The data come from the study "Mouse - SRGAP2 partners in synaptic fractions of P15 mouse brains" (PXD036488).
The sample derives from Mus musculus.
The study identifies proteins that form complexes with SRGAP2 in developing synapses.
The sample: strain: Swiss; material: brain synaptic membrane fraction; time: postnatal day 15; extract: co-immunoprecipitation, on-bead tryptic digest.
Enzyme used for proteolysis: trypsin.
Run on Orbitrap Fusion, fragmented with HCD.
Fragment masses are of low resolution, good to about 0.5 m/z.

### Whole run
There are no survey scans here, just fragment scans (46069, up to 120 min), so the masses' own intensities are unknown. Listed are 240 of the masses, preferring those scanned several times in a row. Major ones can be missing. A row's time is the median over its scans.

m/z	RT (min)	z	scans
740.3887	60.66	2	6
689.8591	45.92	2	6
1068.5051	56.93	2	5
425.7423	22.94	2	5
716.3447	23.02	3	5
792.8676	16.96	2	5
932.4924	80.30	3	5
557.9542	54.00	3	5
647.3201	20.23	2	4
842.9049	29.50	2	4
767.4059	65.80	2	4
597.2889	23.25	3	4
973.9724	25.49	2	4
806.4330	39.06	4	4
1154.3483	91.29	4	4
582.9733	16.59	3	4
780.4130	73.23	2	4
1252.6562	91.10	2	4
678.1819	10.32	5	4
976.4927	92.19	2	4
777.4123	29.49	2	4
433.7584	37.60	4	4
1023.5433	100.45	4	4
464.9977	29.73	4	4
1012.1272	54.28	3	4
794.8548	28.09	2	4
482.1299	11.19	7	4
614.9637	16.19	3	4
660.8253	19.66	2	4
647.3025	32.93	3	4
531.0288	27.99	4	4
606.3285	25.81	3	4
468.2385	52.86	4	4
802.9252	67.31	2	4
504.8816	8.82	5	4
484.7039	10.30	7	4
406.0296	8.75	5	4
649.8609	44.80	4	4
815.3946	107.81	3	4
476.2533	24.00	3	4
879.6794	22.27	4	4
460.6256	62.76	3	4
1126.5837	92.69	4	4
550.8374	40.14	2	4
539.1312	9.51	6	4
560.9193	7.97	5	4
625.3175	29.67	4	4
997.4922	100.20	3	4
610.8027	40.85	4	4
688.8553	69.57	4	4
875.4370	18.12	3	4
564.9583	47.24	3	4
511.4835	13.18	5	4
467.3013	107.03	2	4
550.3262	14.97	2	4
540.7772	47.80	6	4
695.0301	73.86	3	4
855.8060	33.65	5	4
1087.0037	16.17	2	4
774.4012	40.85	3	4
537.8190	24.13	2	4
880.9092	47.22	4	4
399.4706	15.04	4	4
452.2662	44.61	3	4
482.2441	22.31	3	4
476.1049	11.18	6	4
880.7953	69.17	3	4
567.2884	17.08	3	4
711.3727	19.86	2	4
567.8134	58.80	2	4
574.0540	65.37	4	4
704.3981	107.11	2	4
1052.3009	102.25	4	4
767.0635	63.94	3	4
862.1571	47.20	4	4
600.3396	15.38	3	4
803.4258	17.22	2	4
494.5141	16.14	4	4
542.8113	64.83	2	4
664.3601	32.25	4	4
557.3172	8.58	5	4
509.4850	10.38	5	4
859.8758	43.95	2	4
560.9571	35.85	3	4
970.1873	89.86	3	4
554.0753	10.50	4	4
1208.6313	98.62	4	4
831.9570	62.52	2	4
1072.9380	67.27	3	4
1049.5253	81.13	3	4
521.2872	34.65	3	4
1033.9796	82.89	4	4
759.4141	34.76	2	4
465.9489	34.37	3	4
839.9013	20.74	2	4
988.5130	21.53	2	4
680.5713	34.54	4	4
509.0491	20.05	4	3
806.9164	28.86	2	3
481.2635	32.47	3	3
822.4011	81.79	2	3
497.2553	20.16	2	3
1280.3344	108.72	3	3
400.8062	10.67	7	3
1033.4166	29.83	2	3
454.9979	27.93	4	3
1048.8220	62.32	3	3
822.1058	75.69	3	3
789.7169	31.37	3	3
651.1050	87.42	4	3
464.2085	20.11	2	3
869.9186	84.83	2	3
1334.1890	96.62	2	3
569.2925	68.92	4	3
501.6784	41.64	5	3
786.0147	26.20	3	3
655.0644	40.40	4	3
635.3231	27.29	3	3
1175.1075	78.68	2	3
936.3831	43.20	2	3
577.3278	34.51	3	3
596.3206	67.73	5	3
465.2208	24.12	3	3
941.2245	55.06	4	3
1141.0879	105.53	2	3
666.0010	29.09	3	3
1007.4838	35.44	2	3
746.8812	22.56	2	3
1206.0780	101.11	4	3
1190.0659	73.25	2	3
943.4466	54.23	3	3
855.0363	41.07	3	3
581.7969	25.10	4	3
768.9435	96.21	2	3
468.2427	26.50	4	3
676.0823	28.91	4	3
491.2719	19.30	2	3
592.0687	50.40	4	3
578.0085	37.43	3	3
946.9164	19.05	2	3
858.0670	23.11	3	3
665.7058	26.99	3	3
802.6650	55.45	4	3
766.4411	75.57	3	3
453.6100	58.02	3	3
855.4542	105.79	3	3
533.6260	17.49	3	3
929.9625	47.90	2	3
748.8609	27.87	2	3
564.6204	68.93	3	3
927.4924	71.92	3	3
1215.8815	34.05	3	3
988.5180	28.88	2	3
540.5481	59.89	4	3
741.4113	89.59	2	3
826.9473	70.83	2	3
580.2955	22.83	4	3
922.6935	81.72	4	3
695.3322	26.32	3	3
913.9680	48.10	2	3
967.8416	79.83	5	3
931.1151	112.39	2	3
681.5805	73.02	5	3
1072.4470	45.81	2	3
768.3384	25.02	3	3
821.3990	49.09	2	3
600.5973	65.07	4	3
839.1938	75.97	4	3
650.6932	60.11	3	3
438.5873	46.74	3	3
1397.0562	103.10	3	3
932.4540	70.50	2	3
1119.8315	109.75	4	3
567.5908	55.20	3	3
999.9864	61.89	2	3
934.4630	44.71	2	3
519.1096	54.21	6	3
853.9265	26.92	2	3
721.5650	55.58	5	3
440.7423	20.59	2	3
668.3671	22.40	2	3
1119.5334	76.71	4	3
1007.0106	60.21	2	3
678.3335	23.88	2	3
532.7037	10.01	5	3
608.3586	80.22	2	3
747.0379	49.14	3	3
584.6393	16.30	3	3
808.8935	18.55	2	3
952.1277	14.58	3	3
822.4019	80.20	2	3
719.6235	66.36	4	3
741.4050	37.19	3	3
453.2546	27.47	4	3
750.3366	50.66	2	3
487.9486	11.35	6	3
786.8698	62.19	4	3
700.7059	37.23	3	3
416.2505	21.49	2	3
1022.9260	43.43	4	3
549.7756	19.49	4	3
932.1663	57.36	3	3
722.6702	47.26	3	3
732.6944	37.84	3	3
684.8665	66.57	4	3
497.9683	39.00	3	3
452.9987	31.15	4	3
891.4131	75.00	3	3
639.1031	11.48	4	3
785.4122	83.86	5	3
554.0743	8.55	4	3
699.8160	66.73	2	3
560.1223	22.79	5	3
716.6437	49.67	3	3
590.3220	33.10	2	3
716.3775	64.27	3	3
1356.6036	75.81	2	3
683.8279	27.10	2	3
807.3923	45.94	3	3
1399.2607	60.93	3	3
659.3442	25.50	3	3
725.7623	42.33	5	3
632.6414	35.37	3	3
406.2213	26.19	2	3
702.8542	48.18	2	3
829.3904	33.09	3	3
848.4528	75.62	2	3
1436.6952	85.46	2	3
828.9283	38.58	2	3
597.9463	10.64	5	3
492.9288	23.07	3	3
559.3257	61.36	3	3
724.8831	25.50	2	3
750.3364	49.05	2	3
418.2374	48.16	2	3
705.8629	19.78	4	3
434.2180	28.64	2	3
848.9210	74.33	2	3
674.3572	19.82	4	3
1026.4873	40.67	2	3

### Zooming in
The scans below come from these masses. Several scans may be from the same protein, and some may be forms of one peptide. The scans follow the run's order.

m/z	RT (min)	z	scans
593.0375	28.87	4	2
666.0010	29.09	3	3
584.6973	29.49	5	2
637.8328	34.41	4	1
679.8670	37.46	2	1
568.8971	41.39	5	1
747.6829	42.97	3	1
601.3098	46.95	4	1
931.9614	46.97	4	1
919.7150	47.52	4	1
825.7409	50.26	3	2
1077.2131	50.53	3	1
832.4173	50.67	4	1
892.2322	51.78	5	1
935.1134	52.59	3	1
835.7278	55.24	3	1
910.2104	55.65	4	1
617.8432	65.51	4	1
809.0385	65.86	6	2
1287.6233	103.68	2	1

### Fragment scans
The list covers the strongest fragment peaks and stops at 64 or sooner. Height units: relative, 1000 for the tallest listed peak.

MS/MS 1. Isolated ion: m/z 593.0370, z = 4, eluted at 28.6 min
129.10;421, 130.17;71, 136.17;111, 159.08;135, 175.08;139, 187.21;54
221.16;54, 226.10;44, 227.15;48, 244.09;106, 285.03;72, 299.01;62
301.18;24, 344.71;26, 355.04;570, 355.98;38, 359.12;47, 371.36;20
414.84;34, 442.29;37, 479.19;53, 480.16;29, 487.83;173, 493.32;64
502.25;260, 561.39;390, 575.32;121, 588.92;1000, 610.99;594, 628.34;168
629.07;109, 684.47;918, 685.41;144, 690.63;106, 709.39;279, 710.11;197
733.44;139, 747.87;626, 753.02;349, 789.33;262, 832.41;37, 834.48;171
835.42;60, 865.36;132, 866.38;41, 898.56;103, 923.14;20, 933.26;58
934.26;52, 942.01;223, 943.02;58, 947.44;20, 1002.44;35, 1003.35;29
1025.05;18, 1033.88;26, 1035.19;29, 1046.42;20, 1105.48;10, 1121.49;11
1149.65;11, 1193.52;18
Hits:
1. KDGWSQYHFVASSSTIERDR, almost certain
Marked peaks:
imm Y	136.17
imm W	159.08
y1	175.08
b2-H2O	226.10
b2-NH3	227.15
b2	244.09
b3	301.18
y5++	344.71
y10++	561.39
y4 or b9++	575.32
y11++	610.99
y16+++	628.34
y12++	684.47
y17+++	690.63
y18+++	709.39
y13++	753.02
y6	789.33
b15-H2O++	832.41
y14++	834.48
b7	865.36
b7 iso1	866.38
y15++	898.56
y16++	942.01
b8	1002.44
b8 iso1	1003.35
y17++	1035.19
y10	1121.49

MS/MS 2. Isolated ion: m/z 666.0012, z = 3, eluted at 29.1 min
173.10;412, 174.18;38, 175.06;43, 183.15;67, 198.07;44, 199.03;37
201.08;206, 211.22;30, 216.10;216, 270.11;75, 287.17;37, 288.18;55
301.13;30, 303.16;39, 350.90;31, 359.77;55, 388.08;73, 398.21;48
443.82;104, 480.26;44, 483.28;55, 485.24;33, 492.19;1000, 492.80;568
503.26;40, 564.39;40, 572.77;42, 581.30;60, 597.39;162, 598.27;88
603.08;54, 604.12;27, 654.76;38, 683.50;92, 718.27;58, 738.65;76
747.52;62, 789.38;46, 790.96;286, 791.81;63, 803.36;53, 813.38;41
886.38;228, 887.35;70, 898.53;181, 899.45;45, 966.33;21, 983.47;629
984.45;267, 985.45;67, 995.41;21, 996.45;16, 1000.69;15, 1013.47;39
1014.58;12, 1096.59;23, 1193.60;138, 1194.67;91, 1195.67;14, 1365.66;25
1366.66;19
Hits:
1. SLSQSQGDPLPPAHTGTFR, almost certain
Marked peaks:
a2	173.10
y1	175.06
b2-H2O	183.15
b2	201.08
b3-H2O	270.11
b3	288.18
y6++	359.77
b4-H2O	398.21
y8++	443.82
y4	480.26
y9-H2O++	483.28
b5-H2O	485.24
y9++	492.19
b5	503.26
y5	581.30
y11++	597.39
y12++	654.76
y13++	683.50
y6	718.27
y14++	747.52
y7	789.38
y15++	790.96
b8	803.36
y8	886.38
y8 iso1	887.35
y17++	898.53
y9	983.47
y9 iso1	984.45
b10-H2O	995.41
b10	1013.47
b10 iso1	1014.58
y10	1096.59
y11	1193.60
y11 iso1	1194.67
y13	1365.66
y13 iso1	1366.66

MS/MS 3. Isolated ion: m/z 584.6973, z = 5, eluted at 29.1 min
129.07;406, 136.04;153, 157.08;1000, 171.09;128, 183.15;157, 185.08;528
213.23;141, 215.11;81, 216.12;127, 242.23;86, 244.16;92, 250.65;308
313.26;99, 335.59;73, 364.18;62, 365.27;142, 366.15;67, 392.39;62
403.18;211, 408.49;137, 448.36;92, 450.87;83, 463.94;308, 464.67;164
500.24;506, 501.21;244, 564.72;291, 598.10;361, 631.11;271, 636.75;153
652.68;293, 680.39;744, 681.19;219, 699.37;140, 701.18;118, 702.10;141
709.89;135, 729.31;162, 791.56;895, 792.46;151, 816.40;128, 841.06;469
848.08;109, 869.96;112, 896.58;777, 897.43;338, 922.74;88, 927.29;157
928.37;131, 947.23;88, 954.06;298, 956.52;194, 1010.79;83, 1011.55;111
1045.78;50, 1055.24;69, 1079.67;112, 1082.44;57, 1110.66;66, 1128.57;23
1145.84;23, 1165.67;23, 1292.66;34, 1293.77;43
Hits:
1. ALQSPEHHIDPIYEDRVYQKPPMR, almost certain
Marked peaks:
imm Y	136.04
a2 or y1-H2O	157.08
b2	185.08
y4++	250.65
b3	313.26
y3	403.18
b8++	450.87
y4	500.24
b10++	564.72
y14+++	598.10
y11++	709.89
y12++	791.56
y20+++	841.06
y13++	848.08
y21+++	869.96
y14++	896.58
y15++	954.06
y16++	1010.79
b18++	1082.44
b10-H2O	1110.66
b10	1128.57

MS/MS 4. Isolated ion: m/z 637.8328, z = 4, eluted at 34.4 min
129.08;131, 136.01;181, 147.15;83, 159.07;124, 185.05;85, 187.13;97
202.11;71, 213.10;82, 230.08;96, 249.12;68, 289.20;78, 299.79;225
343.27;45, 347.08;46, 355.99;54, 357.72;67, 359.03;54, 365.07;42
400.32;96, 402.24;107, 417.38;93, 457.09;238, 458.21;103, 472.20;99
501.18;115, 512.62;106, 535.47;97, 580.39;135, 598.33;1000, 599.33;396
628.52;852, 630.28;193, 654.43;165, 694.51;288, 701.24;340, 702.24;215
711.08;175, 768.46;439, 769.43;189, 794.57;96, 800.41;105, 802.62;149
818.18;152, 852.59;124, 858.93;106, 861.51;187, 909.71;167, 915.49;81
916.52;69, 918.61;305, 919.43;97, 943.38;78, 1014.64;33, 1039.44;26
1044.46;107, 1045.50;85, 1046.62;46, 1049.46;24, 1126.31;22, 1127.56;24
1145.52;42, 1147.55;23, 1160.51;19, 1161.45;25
Hits:
1. M(ox)SSHGKDPSPGPLIDVSNIPTPRK as its M+2 isotope, highly likely
2. MSSH(ox)GKDPSPGPLIDVSNIPTPRK as its M+2 isotope, less likely
Marked peaks (top candidate):
y1-H2O	129.08
y1	147.15
b4++	230.08
y5++	299.79
y3	400.32
b9++	472.20
y4	501.18
b15+++	512.62
y15+++	535.47
y5	598.33
y5 iso1	599.33
b13++	654.43
b14++ or y6	711.08
b15++	768.46
y15++	802.62
b16++	818.18
b17-H2O++	852.59
b17++	861.51
b18++	918.61
b9	943.38
b20-H2O++	1014.64
y20++	1044.46
y22-H2O++	1147.55

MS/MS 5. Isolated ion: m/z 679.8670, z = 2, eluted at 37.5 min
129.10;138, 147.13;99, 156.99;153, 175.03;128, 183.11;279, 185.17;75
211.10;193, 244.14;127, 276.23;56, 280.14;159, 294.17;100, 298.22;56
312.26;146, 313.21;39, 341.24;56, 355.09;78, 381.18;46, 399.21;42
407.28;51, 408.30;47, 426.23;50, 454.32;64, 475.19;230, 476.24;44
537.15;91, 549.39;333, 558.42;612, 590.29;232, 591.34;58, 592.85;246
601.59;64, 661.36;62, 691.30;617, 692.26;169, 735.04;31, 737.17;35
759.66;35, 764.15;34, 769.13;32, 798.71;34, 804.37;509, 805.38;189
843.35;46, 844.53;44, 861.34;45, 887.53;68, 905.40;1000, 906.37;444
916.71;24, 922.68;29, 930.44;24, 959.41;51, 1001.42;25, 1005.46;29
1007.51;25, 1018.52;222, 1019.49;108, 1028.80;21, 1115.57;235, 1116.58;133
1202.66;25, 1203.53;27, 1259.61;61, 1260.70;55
Hits:
1. VGSPLTLTDAQTR, almost certain
Marked peaks:
a2	129.10
b2	156.99
y1	175.03
b3	244.14
y2	276.23
b4	341.24
a5	426.23
b5	454.32
y4	475.19
y4 iso1	476.24
b6-H2O	537.15
y10-H2O++	549.39
y10++	558.42
y5	590.29
y5 iso1	591.34
y11-H2O++	592.85
y6	691.30
y6 iso1	692.26
y7	804.37
y7 iso1	805.38
y8-H2O	887.53
y8	905.40
y8 iso1	906.37
y9-NH3	1001.42
y9	1018.52
y9 iso1	1019.49
y10	1115.57
y10 iso1	1116.58
y11	1202.66
y12	1259.61
y12 iso1	1260.70

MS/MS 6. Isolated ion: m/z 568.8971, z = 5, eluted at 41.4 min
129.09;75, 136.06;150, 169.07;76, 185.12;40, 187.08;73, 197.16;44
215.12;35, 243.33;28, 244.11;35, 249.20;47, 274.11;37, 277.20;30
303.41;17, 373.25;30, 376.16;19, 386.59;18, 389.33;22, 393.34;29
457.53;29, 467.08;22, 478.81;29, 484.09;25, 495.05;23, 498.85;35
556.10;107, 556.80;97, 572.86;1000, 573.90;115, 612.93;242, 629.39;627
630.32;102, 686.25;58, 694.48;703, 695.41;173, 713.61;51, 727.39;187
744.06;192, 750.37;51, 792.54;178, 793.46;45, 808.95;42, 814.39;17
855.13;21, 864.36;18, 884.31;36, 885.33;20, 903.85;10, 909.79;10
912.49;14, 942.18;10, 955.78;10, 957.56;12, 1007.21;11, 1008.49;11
Hits:
1. RRAWNTEDDLPVYLARPGSAAQTPR, highly likely
Marked peaks:
a1	129.09
imm Y	136.06
y3++	187.08
y3	373.25
b6++	393.34
y11++	556.80
b9++	572.86
y12++	612.93
b10++	629.39
y13++	694.48
b12++	727.39
y14++	744.06
y15++	792.54
b13++	808.95
y9	884.31
y9 iso1	885.33

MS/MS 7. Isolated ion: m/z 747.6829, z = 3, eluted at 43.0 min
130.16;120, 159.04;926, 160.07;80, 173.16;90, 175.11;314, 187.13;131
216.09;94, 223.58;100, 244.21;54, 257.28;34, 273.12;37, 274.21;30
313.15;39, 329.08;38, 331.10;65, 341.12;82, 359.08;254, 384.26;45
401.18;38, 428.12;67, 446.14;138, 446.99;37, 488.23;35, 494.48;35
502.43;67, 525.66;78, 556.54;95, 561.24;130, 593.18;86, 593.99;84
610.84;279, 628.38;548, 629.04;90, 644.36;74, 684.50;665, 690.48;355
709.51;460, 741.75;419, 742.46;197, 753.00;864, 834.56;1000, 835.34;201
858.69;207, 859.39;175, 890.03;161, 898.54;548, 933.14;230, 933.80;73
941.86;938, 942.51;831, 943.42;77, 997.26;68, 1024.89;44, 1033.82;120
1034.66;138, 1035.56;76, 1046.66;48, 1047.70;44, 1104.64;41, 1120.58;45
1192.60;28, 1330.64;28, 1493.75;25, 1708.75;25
Compared with scan 1, this peptide measures about 128.09 Da lighter. The peaks in common include scan 1's y11++, y12++, y13++, y14++, y16++, y16+++, y17+++ and y18+++. Moved by the same mass: that scan's b3 to 173.16 (b2 here).
Hits:
1. DGWSQYHFVASSSTIERDR, almost certain
Marked peaks:
imm W	159.04
b2	173.16
y1	175.11
y3++ or b4++	223.58
y2-NH3	273.12
a3	331.10
b3-H2O	341.12
b3	359.08
y3 or b4	446.14
y9++	525.66
y10++ or b9++	561.24
y11++	610.84
y16+++	628.38
y12++	684.50
y17+++	690.48
y18+++	709.51
precursor-H2O+++	741.75
y13++	753.00
y14++	834.56
y7-NH3	859.39
y15++ or b16++	898.54
y16-H2O++	933.14
y16++	941.86
b18-H2O++	1024.89
b18++	1033.82
b9	1120.58

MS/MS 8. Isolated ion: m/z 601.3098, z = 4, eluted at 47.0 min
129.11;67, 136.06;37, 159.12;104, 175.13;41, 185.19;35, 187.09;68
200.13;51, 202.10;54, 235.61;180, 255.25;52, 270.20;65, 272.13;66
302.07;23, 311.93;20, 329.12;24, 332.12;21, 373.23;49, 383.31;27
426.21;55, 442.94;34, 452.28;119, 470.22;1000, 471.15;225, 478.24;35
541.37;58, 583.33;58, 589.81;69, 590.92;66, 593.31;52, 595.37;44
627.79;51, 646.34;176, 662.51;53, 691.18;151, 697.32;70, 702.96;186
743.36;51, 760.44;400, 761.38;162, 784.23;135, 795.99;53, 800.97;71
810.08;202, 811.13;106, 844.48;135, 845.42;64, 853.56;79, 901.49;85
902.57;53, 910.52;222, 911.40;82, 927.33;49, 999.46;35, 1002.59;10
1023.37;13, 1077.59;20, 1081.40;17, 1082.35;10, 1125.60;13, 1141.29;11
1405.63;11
Hits:
1. MSSHGKDPSPGPLIDVSNIPTPR, almost certain
Marked peaks:
y1	175.13
y3++	187.09
y4++	235.61
y2	272.13
y3	373.23
y4-H2O	452.28
y4	470.22
y4 iso1	471.15
b11++	541.37
y5	583.33
b12++	589.81
b13++	646.34
y6	697.32
b14++	702.96
b7	743.36
b15++	760.44
y7	784.23
b16-H2O++	800.97
b16++	810.08
b17-H2O++	844.48
b17++	853.56
b18-H2O++	901.49
b18++	910.52
b9	927.33
b11	1081.40
b11 iso1	1082.35

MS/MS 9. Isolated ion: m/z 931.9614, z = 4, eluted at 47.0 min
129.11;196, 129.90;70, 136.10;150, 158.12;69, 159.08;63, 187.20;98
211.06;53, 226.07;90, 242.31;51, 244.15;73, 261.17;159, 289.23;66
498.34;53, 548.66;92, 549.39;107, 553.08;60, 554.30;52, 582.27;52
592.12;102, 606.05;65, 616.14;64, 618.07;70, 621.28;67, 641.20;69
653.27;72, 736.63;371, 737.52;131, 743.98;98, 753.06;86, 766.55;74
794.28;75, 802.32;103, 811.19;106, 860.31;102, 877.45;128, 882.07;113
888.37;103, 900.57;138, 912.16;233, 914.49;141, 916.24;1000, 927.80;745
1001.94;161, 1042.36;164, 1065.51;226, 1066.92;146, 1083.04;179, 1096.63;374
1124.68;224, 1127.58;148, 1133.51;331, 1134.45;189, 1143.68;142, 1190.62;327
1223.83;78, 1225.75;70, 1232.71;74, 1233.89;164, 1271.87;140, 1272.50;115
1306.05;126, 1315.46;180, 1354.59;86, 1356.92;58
Hits:
1. VSDTIHPNNYLIRTEPEQGTLYSPEQTSLHER, highly likely
Marked peaks:
imm Y	136.10
y1-NH3	158.12
b2	187.20
b5-H2O	498.34
y5	641.20
b6	653.27
b15++ or b23+++	877.45
precursor-H2O++++	927.80
b19++	1083.04
y9	1096.63
b20-H2O++ or b10-NH3	1124.68
b20++	1133.51
b22++	1271.87
b23-H2O++	1306.05
b23++	1315.46
b24-H2O++	1354.59

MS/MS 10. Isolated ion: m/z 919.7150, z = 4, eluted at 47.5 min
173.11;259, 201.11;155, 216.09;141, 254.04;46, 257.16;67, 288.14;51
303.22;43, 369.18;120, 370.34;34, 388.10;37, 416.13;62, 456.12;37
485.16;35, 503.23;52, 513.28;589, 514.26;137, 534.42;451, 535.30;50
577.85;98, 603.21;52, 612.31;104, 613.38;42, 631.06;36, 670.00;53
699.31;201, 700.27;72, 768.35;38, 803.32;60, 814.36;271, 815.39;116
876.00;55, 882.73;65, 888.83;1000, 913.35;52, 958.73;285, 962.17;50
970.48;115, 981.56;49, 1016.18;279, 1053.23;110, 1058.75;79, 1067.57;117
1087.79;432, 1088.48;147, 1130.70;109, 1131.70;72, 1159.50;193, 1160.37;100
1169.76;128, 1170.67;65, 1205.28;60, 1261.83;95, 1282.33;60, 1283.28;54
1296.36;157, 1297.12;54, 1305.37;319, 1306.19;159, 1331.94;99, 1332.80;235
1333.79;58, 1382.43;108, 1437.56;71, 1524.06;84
Relative to scan 2, this peptide measures about 1679.85 Da heavier. The peaks in common include that scan's b2, b3, b5 and b8. Shifted by that mass, divided by the ion's charge: that scan's y9++ to 1331.94 (y26++ here).
Hits:
1. SLSQSQGDPLPPAHTGTFRTSTAPSSPGVDSVPLQR, almost certain
Marked peaks:
a2	173.11
b2	201.11
y4++	257.16
b3	288.14
y2	303.22
b5-H2O	485.16
b5	503.23
y4	513.28
y4 iso1	514.26
y10++	534.42
y11++	577.85
y5	612.31
y5 iso1	613.38
y13++	670.00
y6	699.31
y6 iso1	700.27
b8	803.32
y7	814.36
y7 iso1	815.39
y26+++	888.83
y8	913.35
y28+++	958.73
y9	970.48
y30+++ or b31-H2O+++	1016.18
y10	1067.57
y32+++ or b33+++	1087.79
y34+++	1159.50
b23++	1169.76
b25++	1261.83
b26-H2O++	1296.36
b26++	1305.37
y26++	1331.94
b28++	1382.43

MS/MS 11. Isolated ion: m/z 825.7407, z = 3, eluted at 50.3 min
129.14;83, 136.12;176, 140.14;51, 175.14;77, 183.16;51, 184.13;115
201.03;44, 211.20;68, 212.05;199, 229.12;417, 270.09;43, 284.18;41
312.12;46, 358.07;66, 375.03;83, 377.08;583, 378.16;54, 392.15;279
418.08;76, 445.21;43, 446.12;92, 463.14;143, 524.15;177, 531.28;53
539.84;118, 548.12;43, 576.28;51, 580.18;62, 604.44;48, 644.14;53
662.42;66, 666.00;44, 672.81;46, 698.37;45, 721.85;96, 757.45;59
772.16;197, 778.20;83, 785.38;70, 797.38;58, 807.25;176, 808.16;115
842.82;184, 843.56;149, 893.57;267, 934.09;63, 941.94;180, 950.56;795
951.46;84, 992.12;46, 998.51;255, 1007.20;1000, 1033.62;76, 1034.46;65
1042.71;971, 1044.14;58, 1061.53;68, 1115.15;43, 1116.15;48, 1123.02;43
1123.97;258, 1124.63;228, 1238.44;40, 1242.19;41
Hits:
1. NNYALNTAATYAEPYRPVQYR, almost certain
Marked peaks:
imm Y	136.12
y1	175.14
a2	201.03
b2-H2O	211.20
b2-NH3	212.05
b2	229.12
b3-NH3	375.03
b3	392.15
b4-H2O	445.21
b4-NH3	446.12
b4	463.14
y8++	539.84
b5	576.28
y9++	604.44
y5	662.42
y11++	721.85
y12++	772.16
y13++	807.25
y14++	842.82
y15++	893.57
y16-NH3++ or y16-H2O++	941.94
y16++	950.56
y17++	1007.20
y18-H2O++	1033.62
y18++	1042.71
y8-NH3	1061.53
y19-H2O++	1115.15
y19++	1123.97

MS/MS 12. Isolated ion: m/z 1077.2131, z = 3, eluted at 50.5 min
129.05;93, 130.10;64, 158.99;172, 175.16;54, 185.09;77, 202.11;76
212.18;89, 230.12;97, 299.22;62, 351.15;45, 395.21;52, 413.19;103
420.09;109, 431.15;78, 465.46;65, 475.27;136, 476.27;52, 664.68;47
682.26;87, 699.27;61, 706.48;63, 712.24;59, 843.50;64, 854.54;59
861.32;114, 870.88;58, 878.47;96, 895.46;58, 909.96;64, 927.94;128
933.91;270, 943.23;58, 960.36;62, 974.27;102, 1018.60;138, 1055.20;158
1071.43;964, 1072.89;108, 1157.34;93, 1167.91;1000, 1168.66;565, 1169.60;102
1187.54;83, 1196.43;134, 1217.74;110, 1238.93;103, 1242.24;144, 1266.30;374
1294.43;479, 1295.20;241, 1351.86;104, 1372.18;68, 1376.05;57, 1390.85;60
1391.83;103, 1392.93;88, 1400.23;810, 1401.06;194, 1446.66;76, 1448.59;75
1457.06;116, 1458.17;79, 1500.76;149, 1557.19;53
Hits:
1. QTSNPNGPVPQ(deam)YQTTTRVGSPLTLTDAQTR, about even
2. QTSNPNGPVPQYQ(deam)TTTRVGSPLTLTDAQTR, less likely
Marked peaks (top candidate):
y1	175.16
a2	202.11
b2-H2O	212.18
b2	230.12
b3-H2O	299.22
b4-H2O	413.19
b4	431.15
y4	475.27
y4 iso1	476.27
b7-NH3	682.26
b7	699.27
b9-NH3	878.47
b9	895.46
y17++	909.96
y26+++	933.91
y9	1018.60
y19++	1055.20
precursor-H2O+++	1071.43
y21++	1167.91
y22++	1217.74
y23++	1266.30
y24++	1294.43
y25++	1351.86
y26++	1400.23
y27++	1457.06
y28++	1500.76

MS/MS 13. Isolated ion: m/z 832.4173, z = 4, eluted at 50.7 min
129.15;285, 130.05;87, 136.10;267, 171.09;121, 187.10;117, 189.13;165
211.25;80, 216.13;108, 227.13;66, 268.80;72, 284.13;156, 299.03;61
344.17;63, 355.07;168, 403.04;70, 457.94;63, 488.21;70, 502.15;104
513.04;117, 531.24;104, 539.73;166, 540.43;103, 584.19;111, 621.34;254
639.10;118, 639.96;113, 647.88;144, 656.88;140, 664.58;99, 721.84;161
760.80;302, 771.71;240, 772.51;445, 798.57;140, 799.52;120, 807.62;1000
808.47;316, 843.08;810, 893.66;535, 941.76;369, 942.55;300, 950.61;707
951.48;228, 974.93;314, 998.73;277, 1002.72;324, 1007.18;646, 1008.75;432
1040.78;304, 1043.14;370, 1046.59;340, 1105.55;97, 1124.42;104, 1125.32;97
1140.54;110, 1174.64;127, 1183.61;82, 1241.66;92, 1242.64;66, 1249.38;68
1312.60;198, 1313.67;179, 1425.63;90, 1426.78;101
Hits:
1. STLTYQRNNYALNTAATYAEPYRPVQYR as its M+2 isotope, highly likely
Marked peaks:
imm Y	136.10
b2-H2O	171.09
b2	189.13
b3-H2O	284.13
b4	403.04
b9++ or y8++	539.73
b10++	621.34
b11++	656.88
y13++	807.62
y14++	843.08
y15++	893.66
y16++	950.61
y24+++	974.93
y17++	1007.18
y25+++	1008.75
y26+++	1046.59
y19++ or b20++	1124.42
b10	1241.66
b10 iso1	1242.64
b11	1312.60
b11 iso1	1313.67
b12	1425.63

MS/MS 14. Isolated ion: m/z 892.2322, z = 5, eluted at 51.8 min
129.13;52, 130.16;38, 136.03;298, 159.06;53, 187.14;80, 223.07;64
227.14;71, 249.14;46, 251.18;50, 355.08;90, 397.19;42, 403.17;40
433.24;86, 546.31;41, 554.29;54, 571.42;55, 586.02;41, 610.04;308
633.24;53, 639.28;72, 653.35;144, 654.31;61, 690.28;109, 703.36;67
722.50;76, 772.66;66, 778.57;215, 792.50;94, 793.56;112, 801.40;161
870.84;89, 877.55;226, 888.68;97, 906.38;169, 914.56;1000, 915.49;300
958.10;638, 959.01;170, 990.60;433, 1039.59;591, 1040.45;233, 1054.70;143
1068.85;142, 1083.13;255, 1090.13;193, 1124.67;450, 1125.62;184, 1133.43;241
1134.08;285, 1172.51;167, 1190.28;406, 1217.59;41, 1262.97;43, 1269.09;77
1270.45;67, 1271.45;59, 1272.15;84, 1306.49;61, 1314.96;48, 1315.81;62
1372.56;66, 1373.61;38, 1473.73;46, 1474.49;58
Hits:
1. VSDTIHPNNYLIRTEPEQGTLYSPEQTSLHESEGSLGNSR as its M+1 isotope, highly likely
Marked peaks:
imm Y	136.03
a2	159.06
b2	187.14
b4	403.17
y4	433.24
y5	546.31
b10++	571.42
y6	633.24
b6	653.35
b6 iso1	654.31
y7	690.28
y8-H2O or y15++	801.40
b15++	877.55
precursor-H2O^5	888.68
y9	906.38
y17++	914.56
y18++	958.10
b17++	990.60
y19++	1039.59
b18++	1054.70
b19++	1083.13
b20-H2O++	1124.67
b20++	1133.43
y11	1172.51
b21++	1190.28
y13	1372.56
y13 iso1	1373.61
y14	1473.73

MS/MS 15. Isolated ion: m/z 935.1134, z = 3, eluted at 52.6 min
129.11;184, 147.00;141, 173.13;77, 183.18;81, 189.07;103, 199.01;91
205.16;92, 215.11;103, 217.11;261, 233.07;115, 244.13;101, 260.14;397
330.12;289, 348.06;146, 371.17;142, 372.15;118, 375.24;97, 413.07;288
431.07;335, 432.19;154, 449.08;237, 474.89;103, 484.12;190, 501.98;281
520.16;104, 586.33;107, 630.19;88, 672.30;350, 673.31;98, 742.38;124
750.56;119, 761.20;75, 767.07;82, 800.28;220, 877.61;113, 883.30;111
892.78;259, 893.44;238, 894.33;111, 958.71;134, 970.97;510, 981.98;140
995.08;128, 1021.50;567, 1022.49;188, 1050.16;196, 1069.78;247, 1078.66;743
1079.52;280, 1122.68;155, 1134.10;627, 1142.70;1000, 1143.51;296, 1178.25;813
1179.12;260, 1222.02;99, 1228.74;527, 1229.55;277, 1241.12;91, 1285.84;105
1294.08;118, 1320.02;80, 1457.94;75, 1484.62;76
Hits:
1. DTMTAQNTGVSTLYRNSYGAPAEDIK, almost certain
Marked peaks:
y1-H2O	129.11
y1	147.00
a2	189.07
b2-H2O	199.01
b2	217.11
y2	260.14
b3-H2O	330.12
b3	348.06
y3	375.24
b4-H2O	431.07
b4	449.08
b5	520.16
b6-H2O	630.19
y6	672.30
y6 iso1	673.31
y13++ or b14++	742.38
y8	800.28
b16++	877.61
y16++	892.78
y18++	970.97
y19++	1021.50
y20++	1078.66
y21++	1142.70
y22++	1178.25
y23++	1228.74
y24++	1294.08
b25-H2O++	1320.02

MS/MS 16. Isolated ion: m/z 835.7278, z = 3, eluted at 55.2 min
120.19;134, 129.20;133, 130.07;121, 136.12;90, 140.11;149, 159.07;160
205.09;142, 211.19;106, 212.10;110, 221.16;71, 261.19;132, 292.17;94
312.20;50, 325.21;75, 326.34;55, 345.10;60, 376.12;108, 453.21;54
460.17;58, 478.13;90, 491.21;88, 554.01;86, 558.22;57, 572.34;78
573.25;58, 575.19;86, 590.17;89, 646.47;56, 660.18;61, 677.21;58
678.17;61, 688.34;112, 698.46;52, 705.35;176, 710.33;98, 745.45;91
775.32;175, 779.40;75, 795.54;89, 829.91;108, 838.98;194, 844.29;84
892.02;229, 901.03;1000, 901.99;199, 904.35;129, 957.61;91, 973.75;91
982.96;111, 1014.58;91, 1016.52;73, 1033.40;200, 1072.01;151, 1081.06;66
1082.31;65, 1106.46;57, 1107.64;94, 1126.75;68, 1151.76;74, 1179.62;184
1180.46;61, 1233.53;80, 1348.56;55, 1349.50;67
Hits:
1. FGSADNIPNLKDSLEEGQVDDGGK, almost certain
Marked peaks:
b2	205.09
y3	261.19
b3	292.17
b4-H2O	345.10
y4	376.12
b5-H2O	460.17
b5	478.13
y5	491.21
y6-H2O	572.34
b6-NH3	575.19
y6	590.17
b7-NH3	688.34
b7	705.35
y8	775.32
y15++	795.54
precursor-H2O+++	829.91
y17-H2O++	892.02
y17++	901.03
y9	904.35
y18++	957.61
y19++	1014.58
y10	1033.40
y20++	1072.01
y21++	1107.64
b22++	1151.76
y23++	1179.62
y12	1233.53
y13	1348.56

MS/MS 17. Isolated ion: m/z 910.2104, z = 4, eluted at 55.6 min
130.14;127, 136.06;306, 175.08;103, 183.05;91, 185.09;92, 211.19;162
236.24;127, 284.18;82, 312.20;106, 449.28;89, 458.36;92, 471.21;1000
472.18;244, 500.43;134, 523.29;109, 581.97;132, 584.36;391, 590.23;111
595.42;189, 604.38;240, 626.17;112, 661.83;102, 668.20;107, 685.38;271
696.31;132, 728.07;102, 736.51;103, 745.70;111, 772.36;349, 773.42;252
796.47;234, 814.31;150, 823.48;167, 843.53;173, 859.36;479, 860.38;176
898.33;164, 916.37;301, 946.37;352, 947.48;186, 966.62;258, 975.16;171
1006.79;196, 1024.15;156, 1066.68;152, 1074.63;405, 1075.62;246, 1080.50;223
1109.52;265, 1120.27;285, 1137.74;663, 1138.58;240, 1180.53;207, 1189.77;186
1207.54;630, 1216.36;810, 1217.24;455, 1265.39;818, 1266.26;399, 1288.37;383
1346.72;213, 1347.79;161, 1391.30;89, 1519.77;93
Hits:
1. GSLRTSLGSGFGSPSVTDSRPLNPSAYSSSTLPAQR, almost certain
Marked peaks:
imm Y	136.06
y1	175.08
y4++	236.24
y4	471.21
y4 iso1	472.18
y5	584.36
b13++	604.38
y6	685.38
b15++	696.31
y7 or b8	772.36
b17++ or y15++	796.47
y8 or b9	859.36
b10-H2O or b27+++	898.33
b10	916.37
y9	946.37
y9 iso1	947.48
y18++ or b20-H2O++	966.62
y29+++ or b20++	975.16
y19++ or b21++	1024.15
y20++	1074.63
b22++	1080.50
y10	1109.52
b23++	1137.74
y11	1180.53
b13	1207.54
y23++	1216.36
b26++	1265.39
y25++	1288.37
b27++	1346.72

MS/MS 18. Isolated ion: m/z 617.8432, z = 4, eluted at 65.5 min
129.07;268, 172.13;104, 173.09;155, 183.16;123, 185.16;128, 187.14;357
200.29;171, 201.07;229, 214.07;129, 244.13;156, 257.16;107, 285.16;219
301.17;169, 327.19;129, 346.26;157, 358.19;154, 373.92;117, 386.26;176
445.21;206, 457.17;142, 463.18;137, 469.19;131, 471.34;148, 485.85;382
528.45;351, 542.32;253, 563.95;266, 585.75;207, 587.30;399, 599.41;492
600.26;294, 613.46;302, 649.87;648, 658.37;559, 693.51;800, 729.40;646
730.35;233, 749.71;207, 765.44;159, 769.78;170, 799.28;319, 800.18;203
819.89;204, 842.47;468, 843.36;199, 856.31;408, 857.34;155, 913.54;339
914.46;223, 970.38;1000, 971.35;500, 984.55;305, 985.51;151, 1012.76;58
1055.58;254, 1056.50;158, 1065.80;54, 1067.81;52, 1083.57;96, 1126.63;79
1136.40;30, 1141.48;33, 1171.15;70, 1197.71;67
Hits:
1. VERDIGEGNLSTAAAAALAAAAVKAK, almost certain
Marked peaks:
y1-H2O	129.07
a2 or y2-NH3	201.07
y3	346.26
y4	445.21
b9++	485.85
y12++	528.45
b10++	542.32
y13++	563.95
b11++	585.75
y6	587.30
y14++	599.41
precursor-H2O++++	613.46
y15++	649.87
y7	658.37
y16++	693.51
y8	729.40
y8 iso1	730.35
b16-NH3++ or b16-H2O++	769.78
b7	799.28
b7 iso1	800.18
y9	842.47
y9 iso1	843.36
b8	856.31
b8 iso1	857.34
y10	913.54
y10 iso1	914.46
b9	970.38
b9 iso1	971.35
y11	984.55
y11 iso1	985.51
b22++	1012.76
y12	1055.58
y12 iso1	1056.50
b10	1083.57
y13	1126.63
y14	1197.71

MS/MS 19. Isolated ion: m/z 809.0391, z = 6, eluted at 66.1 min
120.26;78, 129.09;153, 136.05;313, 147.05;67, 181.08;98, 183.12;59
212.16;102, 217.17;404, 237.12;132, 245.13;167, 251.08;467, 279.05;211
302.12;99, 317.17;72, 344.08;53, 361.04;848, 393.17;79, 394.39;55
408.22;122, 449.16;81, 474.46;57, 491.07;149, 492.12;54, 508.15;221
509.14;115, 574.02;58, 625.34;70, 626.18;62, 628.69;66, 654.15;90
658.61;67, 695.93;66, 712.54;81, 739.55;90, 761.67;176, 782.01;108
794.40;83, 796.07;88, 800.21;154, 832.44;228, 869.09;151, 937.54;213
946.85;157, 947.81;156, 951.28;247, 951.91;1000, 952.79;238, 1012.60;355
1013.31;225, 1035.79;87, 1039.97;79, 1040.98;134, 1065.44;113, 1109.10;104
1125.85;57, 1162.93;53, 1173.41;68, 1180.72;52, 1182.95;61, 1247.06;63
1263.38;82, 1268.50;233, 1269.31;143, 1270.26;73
Hits:
1. DYETYQPFPNSTRNYDESFFEDQVHHRPPASEYTMHLGLK as its M+3 isotope, more likely than not
2. DYETYQPFPNSTRNYDESFFEDQ(deam)VHHRPPASEYTMHLGLK as its M+2 isotope, less likely
Marked peaks (top candidate):
imm F	120.26
y1-H2O	129.09
imm Y	136.05
y1	147.05
a2	251.08
b2	279.05
y3	317.17
b3	408.22
b4-H2O	491.07
b4-H2O iso1	492.12
y11++	625.34
b5-H2O	654.15
y15++	869.09
y16++	937.54
y20++	1173.41
y32+++	1268.50

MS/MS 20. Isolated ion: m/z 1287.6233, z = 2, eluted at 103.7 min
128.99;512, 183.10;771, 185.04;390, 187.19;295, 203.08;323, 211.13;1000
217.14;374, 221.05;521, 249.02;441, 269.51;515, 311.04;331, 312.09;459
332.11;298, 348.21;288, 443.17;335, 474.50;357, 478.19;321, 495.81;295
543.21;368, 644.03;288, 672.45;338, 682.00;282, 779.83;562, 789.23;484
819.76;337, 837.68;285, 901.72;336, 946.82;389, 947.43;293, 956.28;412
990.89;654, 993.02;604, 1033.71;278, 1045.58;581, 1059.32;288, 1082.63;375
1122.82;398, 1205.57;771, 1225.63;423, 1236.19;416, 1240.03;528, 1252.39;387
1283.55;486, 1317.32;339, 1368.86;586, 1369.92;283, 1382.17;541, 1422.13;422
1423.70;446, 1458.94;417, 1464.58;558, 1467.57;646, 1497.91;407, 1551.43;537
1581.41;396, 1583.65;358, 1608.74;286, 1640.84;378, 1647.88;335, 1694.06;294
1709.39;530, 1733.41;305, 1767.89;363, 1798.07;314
Hits: not identified

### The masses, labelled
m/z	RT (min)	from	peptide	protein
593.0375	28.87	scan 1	KDGWSQYHFVASSSTIERDR	Ctnnd2
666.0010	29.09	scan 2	SLSQSQGDPLPPAHTGTFR	Ctnnd2
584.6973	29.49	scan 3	ALQSPEHHIDPIYEDRVYQKPPMR	Ctnnd2
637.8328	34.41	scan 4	M(ox)SSHGKDPSPGPLIDVSNIPTPRK as its M+2 isotope (site uncertain)	Exoc4
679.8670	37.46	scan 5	VGSPLTLTDAQTR	Pkp4
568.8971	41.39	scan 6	RRAWNTEDDLPVYLARPGSAAQTPR	Crmp1
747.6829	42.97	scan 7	DGWSQYHFVASSSTIERDR	Ctnnd2
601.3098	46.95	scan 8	MSSHGKDPSPGPLIDVSNIPTPR	Exoc4
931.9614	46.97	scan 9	VSDTIHPNNYLIRTEPEQGTLYSPEQTSLHER	a variant or close relative of Pkp4
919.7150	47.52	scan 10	SLSQSQGDPLPPAHTGTFRTSTAPSSPGVDSVPLQR	Ctnnd2
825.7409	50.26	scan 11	NNYALNTAATYAEPYRPVQYR	Pkp4
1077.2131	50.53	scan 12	QTSNPNGPVPQ(deam)YQTTTRVGSPLTLTDAQTR (only a guess)	Pkp4, if the peptide is right
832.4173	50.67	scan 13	STLTYQRNNYALNTAATYAEPYRPVQYR as its M+2 isotope	Pkp4
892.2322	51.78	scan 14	VSDTIHPNNYLIRTEPEQGTLYSPEQTSLHESEGSLGNSR as its M+1 isotope	Pkp4
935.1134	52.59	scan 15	DTMTAQNTGVSTLYRNSYGAPAEDIK	Ctnnd2
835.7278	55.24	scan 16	FGSADNIPNLKDSLEEGQVDDGGK	Tmcc1
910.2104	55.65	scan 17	GSLRTSLGSGFGSPSVTDSRPLNPSAYSSSTLPAQR	Pkp4
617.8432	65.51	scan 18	VERDIGEGNLSTAAAAALAAAAVKAK	Smarcc2
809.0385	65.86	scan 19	DYETYQPFPNSTRNYDESFFEDQVHHRPPASEYTMHLGLK as its M+3 isotope (uncertain)	Ctnnd2, if the peptide is right
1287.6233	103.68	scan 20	not assigned	-

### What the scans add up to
- Scans 1, 2, 3, 7, 10 and 15: 6 peptides of Catenin delta-2 (Ctnnd2, O35927). These scans cover residues 409-468, 1050-1069 and 1133-1158 of its 1247 residues. Scan 19 may belong here too.
- Scans 4 and 8: 2 peptides of Exocyst complex component 4 (Exoc4, O35382). These scans cover residues 218-241 of its 975 residues.
- Scans 5, 9, 11, 13, 14 and 17: 6 peptides of Plakophilin-4 (Pkp4, Q68FH0) or of its close relatives. Scan 12 may belong here too.